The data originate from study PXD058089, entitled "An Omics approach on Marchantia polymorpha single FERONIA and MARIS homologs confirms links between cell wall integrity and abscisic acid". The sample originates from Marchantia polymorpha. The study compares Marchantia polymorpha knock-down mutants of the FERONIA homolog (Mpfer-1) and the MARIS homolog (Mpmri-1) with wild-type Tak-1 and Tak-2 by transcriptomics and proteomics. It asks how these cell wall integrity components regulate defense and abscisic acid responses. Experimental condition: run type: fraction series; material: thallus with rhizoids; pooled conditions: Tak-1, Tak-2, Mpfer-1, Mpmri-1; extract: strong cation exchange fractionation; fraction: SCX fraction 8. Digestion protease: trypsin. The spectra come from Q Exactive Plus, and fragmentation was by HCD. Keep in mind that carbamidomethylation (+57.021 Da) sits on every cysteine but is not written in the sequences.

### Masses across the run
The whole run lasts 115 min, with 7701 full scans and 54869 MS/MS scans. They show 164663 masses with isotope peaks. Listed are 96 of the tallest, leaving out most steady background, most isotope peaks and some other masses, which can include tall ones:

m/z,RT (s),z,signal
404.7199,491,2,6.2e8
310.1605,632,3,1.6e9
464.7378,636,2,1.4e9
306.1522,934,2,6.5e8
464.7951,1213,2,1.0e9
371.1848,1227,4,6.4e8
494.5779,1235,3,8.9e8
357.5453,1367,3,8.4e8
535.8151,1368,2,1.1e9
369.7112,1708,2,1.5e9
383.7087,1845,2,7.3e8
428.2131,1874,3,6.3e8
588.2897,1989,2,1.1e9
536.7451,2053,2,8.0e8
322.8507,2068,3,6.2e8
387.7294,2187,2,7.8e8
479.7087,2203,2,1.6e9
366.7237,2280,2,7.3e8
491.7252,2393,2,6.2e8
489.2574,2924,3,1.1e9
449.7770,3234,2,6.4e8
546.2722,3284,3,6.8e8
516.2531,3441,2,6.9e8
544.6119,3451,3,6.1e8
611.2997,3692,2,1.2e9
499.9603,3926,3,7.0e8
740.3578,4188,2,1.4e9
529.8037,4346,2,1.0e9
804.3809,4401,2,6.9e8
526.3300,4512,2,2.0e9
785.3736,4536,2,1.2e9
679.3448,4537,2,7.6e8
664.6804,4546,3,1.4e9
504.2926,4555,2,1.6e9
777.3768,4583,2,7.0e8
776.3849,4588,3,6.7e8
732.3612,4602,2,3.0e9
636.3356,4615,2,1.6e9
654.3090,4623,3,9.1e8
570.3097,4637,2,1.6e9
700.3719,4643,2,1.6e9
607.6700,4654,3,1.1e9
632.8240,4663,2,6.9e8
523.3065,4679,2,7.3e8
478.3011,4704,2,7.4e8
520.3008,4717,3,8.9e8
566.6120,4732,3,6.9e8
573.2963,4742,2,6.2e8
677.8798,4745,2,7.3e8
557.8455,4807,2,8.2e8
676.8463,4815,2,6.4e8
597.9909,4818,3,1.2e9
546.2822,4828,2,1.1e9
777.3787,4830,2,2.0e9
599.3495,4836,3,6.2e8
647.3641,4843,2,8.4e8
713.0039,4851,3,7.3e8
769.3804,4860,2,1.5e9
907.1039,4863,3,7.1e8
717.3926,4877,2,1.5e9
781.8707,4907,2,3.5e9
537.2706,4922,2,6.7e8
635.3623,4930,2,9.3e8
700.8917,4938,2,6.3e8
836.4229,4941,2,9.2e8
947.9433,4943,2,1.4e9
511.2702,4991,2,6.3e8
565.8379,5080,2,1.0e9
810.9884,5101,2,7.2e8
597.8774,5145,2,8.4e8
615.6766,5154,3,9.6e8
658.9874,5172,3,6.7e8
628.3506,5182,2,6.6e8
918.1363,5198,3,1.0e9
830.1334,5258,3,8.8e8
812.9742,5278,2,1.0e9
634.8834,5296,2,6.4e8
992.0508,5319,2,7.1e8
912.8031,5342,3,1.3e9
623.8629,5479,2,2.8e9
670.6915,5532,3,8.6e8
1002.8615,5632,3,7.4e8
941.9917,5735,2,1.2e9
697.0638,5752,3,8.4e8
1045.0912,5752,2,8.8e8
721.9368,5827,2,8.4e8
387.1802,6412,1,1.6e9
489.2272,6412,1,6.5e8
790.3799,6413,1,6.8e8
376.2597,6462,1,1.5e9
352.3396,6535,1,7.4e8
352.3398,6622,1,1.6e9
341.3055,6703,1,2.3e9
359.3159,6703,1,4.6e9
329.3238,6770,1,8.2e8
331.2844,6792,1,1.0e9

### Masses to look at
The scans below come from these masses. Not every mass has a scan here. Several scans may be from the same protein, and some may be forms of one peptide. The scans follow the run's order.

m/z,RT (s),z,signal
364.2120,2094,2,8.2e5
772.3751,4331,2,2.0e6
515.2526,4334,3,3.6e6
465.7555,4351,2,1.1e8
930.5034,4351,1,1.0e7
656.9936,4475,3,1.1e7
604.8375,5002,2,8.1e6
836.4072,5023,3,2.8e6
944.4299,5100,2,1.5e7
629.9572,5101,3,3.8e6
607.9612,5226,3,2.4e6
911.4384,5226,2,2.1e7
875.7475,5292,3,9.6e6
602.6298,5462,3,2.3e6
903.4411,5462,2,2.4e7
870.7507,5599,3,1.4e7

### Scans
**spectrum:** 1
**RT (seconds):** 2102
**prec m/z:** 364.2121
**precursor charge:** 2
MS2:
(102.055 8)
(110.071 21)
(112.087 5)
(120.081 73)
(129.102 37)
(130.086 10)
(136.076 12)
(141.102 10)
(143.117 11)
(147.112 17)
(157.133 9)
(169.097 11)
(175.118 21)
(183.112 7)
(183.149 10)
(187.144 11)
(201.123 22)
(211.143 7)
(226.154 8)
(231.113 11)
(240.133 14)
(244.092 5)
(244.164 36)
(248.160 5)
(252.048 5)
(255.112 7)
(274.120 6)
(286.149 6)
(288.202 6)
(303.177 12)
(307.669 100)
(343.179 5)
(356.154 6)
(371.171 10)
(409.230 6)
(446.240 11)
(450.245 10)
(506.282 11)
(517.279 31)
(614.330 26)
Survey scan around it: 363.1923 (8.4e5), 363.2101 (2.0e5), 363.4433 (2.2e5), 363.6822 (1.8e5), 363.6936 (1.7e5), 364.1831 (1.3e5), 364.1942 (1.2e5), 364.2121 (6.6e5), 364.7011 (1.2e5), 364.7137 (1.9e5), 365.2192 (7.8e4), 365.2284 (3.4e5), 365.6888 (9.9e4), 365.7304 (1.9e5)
First choice: LPAAMPK
Confidence: 0.99
Source protein: Citrate synthase (AXG93_4776s1100, A0A176VS79)
Assignments: y1 147.112, y2 244.164, y4 446.240, y5 517.279, y6 614.330, y6++ 307.669, b2 211.143, y1-H2O 129.102, y1-NH3 130.086, y2-H2O 226.154, a2 183.149, int(PAA) 240.133, int(AAM) 274.120, int(PAAM) 371.171

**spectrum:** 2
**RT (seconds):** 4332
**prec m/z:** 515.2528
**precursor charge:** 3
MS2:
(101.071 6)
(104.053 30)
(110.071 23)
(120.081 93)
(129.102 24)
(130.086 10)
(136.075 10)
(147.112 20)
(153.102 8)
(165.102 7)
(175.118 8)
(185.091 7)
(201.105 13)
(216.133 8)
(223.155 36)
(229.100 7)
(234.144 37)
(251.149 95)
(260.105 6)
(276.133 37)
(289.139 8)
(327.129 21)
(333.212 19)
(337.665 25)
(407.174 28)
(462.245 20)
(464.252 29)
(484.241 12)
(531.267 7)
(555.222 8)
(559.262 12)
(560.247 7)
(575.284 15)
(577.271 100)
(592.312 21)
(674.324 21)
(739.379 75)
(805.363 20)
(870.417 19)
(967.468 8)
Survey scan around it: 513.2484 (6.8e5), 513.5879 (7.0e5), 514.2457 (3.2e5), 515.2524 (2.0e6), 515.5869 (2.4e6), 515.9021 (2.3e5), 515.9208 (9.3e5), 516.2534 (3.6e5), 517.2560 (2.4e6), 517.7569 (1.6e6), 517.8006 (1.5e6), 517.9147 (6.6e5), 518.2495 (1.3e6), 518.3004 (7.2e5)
First choice: HLPNDPMFQMVSK
Confidence: 0.99
Source protein: Citrate synthase (AXG93_4776s1100, A0A176VS79)
Assignments: y1 147.112, y2 234.144, y3 333.212, y4 464.252, y5 592.312, y6 739.379, y7 870.417, y8 967.468, y8++ 484.241, b2 251.149, b4 462.245, b5 577.271, b5++ 289.139, b6 674.324, b6++ 337.665, b7 805.363, y1-H2O 129.102, y1-NH3 130.086, y2-H2O 216.133, y5-NH3 575.284, b5-H2O 559.262, b5-NH3 560.247, a2 223.155, int(PM-CO) 201.105, int(PM) 229.100, int(QM) 260.105, int(FQ) 276.133, int(PND) 327.129, int(MFQ) 407.174, int(PNDPM) 555.222, Q immonium 101.071, M immonium 104.053, H immonium 110.071, F immonium 120.081

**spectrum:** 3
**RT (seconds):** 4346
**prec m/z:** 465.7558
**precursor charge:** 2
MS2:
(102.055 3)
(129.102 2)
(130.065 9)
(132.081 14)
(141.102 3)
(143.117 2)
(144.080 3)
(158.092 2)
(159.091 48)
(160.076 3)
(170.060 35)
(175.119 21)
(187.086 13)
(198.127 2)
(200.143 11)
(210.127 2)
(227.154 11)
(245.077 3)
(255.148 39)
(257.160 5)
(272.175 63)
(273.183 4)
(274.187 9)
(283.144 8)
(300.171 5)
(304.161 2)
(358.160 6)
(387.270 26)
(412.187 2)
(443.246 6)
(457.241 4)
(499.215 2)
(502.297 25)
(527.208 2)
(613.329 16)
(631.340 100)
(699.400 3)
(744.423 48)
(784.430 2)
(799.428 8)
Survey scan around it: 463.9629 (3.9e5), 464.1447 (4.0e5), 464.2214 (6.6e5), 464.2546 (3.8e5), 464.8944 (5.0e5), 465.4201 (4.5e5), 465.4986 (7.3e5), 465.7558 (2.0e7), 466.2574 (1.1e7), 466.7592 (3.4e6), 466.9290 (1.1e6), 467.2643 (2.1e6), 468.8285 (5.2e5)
First choice: WIEDIVR
Confidence: 0.99
Source protein: Citrate synthase (AXG93_4776s1100, A0A176VS79)
Assignments: y1 175.119, y2 274.187, y3 387.270, y4 502.297, y5 631.340, y6 744.423, b2 300.171, y1-NH3 158.092, y2-NH3 257.160, y5-H2O 613.329, a2 272.175, precursor-NH3++ 457.241, int(ED) 245.077, int(IED) 358.160, E immonium 102.055, W immonium 159.091

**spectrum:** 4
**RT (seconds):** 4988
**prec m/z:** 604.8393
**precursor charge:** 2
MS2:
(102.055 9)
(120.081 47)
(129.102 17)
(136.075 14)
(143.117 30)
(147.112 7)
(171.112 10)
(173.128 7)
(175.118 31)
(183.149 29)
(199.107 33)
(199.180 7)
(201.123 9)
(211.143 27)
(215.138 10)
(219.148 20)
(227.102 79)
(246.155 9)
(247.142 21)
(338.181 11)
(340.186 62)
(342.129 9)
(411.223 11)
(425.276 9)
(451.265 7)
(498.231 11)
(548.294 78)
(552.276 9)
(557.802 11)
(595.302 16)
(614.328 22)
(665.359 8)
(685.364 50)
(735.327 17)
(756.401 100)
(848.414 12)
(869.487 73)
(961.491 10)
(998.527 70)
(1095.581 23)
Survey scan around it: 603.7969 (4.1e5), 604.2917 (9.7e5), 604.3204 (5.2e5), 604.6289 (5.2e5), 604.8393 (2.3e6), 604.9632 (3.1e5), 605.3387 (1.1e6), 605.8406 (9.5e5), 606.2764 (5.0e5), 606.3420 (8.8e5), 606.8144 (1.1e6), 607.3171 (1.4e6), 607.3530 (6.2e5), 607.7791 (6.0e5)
First choice: LPEIAAYIYR
Confidence: 0.99
Source protein: Citrate synthase (AXG93_4776s1100, A0A176VS79)
Assignments: y1 175.118, y2 338.181, y3 451.265, y4 614.328, y5 685.364, y6 756.401, y7 869.487, y8 998.527, y9 1095.581, y9++ 548.294, b2 211.143, b3 340.186, a2 183.149, int(PE-CO) 199.107, int(PE) 227.102, int(PEIA) 411.223, E immonium 102.055, Y immonium 136.075

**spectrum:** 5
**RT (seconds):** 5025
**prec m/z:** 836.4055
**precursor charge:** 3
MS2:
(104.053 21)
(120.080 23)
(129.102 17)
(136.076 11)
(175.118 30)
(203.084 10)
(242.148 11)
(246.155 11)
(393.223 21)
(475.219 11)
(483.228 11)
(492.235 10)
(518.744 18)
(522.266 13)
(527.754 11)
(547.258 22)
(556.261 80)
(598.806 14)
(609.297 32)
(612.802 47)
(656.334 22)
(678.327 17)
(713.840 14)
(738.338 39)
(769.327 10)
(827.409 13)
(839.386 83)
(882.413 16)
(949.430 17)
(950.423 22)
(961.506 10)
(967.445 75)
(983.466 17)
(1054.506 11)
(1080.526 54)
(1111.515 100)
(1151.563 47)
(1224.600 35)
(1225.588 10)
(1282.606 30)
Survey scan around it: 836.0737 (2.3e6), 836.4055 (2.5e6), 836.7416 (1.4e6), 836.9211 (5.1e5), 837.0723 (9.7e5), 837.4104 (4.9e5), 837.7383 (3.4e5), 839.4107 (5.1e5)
First choice: SAHPM(+15.99)TQLTAGIMALQTESEFAR picked at isotope +1
Confidence: 0.85
Lower-ranked matches: SAH(+15.99)PMTQLTAGIMALQTESEFAR picked at isotope +1 - 0.10
Same sequence; the site is what is uncertain.
Source protein: Citrate synthase (AXG93_4776s1100, A0A176VS79)
Assignments (first sequence): y1 175.118, y2 246.155, y3 393.223, y4 522.266, y5 609.297, y6 738.338, y7 839.386, y8 967.445, y9 1080.526, y10 1151.563, y11 1282.606, b7 769.327, b8 882.413, b9 983.466, b9++ 492.235, b10 1054.506, b10++ 527.754, b11 1111.515, b11++ 556.261, b12 1224.600, b12++ 612.802, b13++ 678.327, b14++ 713.840, y8-H2O 949.430, y8-NH3 950.423, y8-H2O++ 475.219, b9-H2O++ 483.228, b10-H2O++ 518.744, b11-H2O++ 547.258, int(MA) 203.084, int(QL) 242.148, M immonium 104.053, F immonium 120.080

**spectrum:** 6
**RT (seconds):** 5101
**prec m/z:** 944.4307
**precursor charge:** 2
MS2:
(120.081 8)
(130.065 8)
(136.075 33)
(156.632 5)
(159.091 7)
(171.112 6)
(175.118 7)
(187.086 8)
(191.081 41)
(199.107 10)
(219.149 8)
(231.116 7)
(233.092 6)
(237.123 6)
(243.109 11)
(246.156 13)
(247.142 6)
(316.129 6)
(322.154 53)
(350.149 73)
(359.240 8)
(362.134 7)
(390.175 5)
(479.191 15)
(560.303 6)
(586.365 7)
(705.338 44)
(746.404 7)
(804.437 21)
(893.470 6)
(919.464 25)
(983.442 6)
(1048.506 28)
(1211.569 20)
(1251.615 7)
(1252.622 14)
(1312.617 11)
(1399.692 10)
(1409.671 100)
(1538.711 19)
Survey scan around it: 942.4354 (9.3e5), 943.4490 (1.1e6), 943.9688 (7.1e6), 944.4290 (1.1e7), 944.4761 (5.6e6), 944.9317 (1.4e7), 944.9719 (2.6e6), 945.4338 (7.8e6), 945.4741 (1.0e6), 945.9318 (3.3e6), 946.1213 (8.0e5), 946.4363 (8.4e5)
First choice: YWEPTYEDSMNLIAR
Confidence: 0.99
Source protein: Citrate synthase (AXG93_4776s1100, A0A176VS79)
Assignments: y1 175.118, y2 246.156, y3 359.240, y5 586.365, y7 804.437, y8 919.464, y9 1048.506, y10 1211.569, y11 1312.617, y12 1409.671, y12++ 705.338, y13 1538.711, b2 350.149, b3 479.191, a2 322.154, int(PT-CO) 171.112, int(PT) 199.107, int(WE) 316.129, Y immonium 136.075, W immonium 159.091
Likely co-fragmented peptide: VFNQFTEQFSVNDLAK [z=2] - b2 247.142, y5 560.303, y7 746.404, y8 893.470, y11 1251.615

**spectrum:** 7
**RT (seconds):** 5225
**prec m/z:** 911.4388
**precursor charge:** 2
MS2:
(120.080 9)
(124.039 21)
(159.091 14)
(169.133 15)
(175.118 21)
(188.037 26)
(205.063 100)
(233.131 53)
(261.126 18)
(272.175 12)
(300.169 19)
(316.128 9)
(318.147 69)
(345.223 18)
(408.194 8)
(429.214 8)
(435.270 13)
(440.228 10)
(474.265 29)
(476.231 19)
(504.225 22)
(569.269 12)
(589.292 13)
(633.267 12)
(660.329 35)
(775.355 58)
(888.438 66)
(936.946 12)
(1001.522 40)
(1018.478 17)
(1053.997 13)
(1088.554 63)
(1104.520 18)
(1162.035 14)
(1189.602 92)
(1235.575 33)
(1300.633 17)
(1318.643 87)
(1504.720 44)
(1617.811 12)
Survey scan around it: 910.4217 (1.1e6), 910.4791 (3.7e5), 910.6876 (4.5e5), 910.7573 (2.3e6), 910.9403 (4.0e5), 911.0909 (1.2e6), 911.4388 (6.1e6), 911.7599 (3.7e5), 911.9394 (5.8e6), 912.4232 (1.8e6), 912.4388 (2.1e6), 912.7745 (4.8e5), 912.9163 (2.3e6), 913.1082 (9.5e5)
First choice: GM(+15.99)LWETSLLDADEGIR
Confidence: 0.99
Source protein: Citrate synthase (AXG93_4776s1100, A0A176VS79)
Assignments: y1 175.118, y3 345.223, y4 474.265, y5 589.292, y6 660.329, y7 775.355, y8 888.438, y9 1001.522, y10 1088.554, y11 1189.602, y12 1318.643, y13 1504.720, y14 1617.811, b2 205.063, b3 318.147, b4 504.225, b5 633.267, y12-H2O 1300.633, b4-CH4SO 440.228, b5-CH4SO 569.269, a4 476.231, int(M(+15.99)L-CO) 233.131, int(M(+15.99)L) 261.126, int(LW-CO) 272.175, int(LW) 300.169, int(WE) 316.128, int(LWE) 429.214, W immonium 159.091

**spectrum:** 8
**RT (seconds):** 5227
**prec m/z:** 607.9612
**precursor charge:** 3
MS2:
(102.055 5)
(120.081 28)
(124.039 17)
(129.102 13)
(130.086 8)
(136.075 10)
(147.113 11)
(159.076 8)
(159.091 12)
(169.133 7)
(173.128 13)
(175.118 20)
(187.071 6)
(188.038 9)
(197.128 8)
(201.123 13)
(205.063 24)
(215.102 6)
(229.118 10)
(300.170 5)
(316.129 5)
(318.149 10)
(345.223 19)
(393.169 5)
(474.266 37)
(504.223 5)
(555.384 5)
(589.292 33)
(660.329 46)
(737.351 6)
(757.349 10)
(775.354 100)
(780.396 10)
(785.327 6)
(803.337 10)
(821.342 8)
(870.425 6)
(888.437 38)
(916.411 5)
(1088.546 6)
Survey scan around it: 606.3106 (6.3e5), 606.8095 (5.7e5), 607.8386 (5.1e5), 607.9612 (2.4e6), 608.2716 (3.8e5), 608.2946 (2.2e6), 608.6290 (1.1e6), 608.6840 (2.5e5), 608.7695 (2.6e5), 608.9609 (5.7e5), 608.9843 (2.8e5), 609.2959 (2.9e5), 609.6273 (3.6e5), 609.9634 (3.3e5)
The same neutral mass as scan 7, in a different charge state and at about the same time. The peaks in common include scan 7's y1, y3, y4, y5, y6, y7, y8 and y10.
First choice: GM(+15.99)LWETSLLDADEGIR
Confidence: 0.99
Source protein: Citrate synthase (AXG93_4776s1100, A0A176VS79)
Assignments: y1 175.118, y3 345.223, y4 474.266, y5 589.292, y6 660.329, y7 775.354, y8 888.437, y10 1088.546, b2 205.063, b3 318.149, b4 504.223, b7 821.342, y7-H2O 757.349, y8-H2O 870.425, b7-H2O 803.337, b8-H2O 916.411, int(DA-CO) 159.076, int(SL-CO) 173.128, int(DA) 187.071, int(SL) 201.123, int(LD) 229.118, int(LW) 300.170, int(WE) 316.129, E immonium 102.055, W immonium 159.091

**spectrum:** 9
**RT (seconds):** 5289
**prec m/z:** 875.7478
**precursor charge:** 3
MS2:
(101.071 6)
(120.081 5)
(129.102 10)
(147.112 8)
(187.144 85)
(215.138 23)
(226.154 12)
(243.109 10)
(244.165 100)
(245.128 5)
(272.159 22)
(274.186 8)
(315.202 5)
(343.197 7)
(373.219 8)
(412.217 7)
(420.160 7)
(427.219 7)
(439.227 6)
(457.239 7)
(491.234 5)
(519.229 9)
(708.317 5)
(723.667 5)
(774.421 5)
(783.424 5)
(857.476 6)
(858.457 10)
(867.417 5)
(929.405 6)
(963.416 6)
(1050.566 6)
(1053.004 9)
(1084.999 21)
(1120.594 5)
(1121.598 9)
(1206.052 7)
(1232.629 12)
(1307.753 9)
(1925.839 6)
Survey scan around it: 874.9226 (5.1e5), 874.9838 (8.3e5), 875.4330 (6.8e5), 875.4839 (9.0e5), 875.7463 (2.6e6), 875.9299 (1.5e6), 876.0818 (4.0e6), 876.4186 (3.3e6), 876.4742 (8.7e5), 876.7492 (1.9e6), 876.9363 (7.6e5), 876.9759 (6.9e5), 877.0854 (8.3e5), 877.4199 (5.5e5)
First choice: TIGANPTLDYAANFAHM(+15.99)LGYEDPK
Confidence: 0.90
Source protein: Citrate synthase (AXG93_4776s1100, A0A176VS79)
Assignments: y1 147.112, y2 244.165, y6 708.317, y16++ 929.405, y19++ 1084.999, y22++ 1206.052, b2 215.138, b3 272.159, b4 343.197, b5 457.239, y1-H2O 129.102, y2-H2O 226.154, y19-CH4SO++ 1053.004, b5-H2O 439.227, a2 187.144, a4 315.202, int(GAN) 243.109, int(PTLD) 427.219, F immonium 120.081

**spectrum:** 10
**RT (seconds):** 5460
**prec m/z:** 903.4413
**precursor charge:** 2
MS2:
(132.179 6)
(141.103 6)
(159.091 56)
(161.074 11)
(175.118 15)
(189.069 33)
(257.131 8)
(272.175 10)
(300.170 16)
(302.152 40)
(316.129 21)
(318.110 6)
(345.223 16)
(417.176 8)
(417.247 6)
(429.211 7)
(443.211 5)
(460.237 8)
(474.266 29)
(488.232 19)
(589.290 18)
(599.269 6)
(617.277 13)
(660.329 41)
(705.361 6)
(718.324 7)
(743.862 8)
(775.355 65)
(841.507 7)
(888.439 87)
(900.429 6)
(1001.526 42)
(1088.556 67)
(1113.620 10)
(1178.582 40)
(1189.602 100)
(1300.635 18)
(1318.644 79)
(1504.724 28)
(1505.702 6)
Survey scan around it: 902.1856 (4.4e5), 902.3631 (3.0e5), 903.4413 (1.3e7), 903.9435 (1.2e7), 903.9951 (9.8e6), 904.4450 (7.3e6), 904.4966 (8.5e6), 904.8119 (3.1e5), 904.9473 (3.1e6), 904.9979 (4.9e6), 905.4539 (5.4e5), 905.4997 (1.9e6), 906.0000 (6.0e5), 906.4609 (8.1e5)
Compared with scan 8, this peptide measures about 15.99 Da lighter. The peaks in common include that scan's y1, y3, y4, y5, y6, y7, y8 and y10. Shifted by that mass: scan 8's b2 to 189.069, b3 to 302.152, b4 to 488.232.
First choice: GMLWETSLLDADEGIR
Confidence: 0.99
Source protein: Citrate synthase (AXG93_4776s1100, A0A176VS79)
Assignments: y1 175.118, y3 345.223, y4 474.266, y5 589.290, y6 660.329, y7 775.355, y8 888.439, y9 1001.526, y10 1088.556, y11 1189.602, y12 1318.644, y13 1504.724, b2 189.069, b3 302.152, b4 488.232, b5 617.277, b6 718.324, y12-H2O 1300.635, y13-H2O++ 743.862, b5-H2O 599.269, b8-H2O 900.429, a2 161.074, a4 460.237, int(LW-CO) 272.175, int(LW) 300.170, int(WE) 316.129, int(WET) 417.176, int(LWE) 429.211, W immonium 159.091

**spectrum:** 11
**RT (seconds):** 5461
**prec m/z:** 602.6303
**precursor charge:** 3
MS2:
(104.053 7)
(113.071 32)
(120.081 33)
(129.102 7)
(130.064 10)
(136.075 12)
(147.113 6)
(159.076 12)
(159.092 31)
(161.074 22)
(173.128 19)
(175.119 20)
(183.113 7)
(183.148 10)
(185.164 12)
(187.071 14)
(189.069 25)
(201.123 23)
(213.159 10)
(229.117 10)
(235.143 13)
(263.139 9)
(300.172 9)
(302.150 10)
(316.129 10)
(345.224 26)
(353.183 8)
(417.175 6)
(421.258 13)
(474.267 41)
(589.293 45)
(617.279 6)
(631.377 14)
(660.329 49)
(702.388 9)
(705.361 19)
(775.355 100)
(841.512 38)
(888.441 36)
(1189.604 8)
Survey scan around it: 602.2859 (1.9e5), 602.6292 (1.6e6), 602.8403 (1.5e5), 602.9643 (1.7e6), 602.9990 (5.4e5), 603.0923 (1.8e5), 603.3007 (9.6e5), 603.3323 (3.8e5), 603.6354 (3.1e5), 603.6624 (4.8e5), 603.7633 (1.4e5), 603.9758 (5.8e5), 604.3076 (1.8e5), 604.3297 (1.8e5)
Same neutral mass as scan 10, in a different charge state and at about the same time. Shared peaks include scan 10's y1, y3, y4, y5, y6, y7, y8 and y11.
First choice: GMLWETSLLDADEGIR
Confidence: 0.99
Source protein: Citrate synthase (AXG93_4776s1100, A0A176VS79)
Assignments: y1 175.119, y3 345.224, y4 474.267, y5 589.293, y6 660.329, y7 775.355, y8 888.441, y11 1189.604, b2 189.069, b3 302.150, b5 617.279, a2 161.074, int(DA-CO) 159.076, int(SL-CO) 173.128, int(SL-H2O) 183.113, int(DA) 187.071, int(SL) 201.123, int(LD) 229.117, int(LW) 300.172, int(WE) 316.129, int(WET) 417.175, M immonium 104.053, W immonium 159.092

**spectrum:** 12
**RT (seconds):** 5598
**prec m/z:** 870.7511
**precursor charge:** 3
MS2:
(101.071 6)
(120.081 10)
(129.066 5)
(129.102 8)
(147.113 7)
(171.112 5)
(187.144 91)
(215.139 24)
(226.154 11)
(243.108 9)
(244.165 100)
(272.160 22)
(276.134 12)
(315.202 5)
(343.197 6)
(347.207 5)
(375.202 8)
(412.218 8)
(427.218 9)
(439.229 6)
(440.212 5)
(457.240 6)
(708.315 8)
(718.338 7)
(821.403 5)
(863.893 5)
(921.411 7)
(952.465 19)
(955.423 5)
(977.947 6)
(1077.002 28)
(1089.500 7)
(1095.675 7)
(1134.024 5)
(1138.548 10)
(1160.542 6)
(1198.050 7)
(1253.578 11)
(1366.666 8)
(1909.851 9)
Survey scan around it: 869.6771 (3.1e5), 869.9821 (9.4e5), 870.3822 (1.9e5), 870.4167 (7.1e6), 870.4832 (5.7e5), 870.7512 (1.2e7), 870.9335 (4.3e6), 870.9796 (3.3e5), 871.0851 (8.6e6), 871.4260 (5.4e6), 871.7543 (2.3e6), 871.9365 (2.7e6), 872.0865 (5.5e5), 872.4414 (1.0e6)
First choice: TIGANPTLDYAANFAHMLGYEDPK picked at isotope +1
Confidence: 0.99
Source protein: Citrate synthase (AXG93_4776s1100, A0A176VS79)
Assignments: y1 147.113, y2 244.165, y6 708.315, y7 821.403, y9 1089.500, y10 1160.542, y15++ 863.893, y16++ 921.411, y17++ 977.947, y19++ 1077.002, y20++ 1134.024, y22++ 1198.050, b2 215.139, b3 272.160, b4 343.197, b5 457.240, y1-H2O 129.102, y2-H2O 226.154, b5-H2O 439.229, b5-NH3 440.212, a2 187.144, a4 315.202, int(GA-CO) 101.071, int(GA) 129.066, int(IG) 171.112, int(GAN) 243.108, int(PTLD) 427.218, F immonium 120.081

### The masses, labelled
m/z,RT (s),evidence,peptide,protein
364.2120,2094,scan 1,LPAAMPK,Citrate synthase (A0A176VS79)
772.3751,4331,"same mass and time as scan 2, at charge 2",HLPNDPMFQMVSK,Citrate synthase (A0A176VS79)
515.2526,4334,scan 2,HLPNDPMFQMVSK,Citrate synthase (A0A176VS79)
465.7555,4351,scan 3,WIEDIVR,Citrate synthase (A0A176VS79)
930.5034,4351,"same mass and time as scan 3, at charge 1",WIEDIVR,Citrate synthase (A0A176VS79)
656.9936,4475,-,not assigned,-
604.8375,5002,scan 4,LPEIAAYIYR,Citrate synthase (A0A176VS79)
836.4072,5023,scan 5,SAHPM(+15.99)TQLTAGIMALQTESEFAR picked at isotope +1 (site uncertain),Citrate synthase (A0A176VS79)
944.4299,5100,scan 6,YWEPTYEDSMNLIAR,Citrate synthase (A0A176VS79)
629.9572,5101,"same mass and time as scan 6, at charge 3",YWEPTYEDSMNLIAR,Citrate synthase (A0A176VS79)
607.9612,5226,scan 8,GM(+15.99)LWETSLLDADEGIR,Citrate synthase (A0A176VS79)
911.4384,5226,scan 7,GM(+15.99)LWETSLLDADEGIR,Citrate synthase (A0A176VS79)
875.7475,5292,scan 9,TIGANPTLDYAANFAHM(+15.99)LGYEDPK,Citrate synthase (A0A176VS79)
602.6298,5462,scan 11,GMLWETSLLDADEGIR,Citrate synthase (A0A176VS79)
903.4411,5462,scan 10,GMLWETSLLDADEGIR,Citrate synthase (A0A176VS79)
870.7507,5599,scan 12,TIGANPTLDYAANFAHMLGYEDPK picked at isotope +1,Citrate synthase (A0A176VS79)

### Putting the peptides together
- Scans 1, 2, 3, 4, 5, 6, 7, 8, 9, 10, 11 and 12: 8 peptides of Citrate synthase (AXG93_4776s1100, A0A176VS79). These scans cover residues 75-90, 103-109, 159-181, 192-216, 224-247, 308-314 and 364-376 of its 468 residues.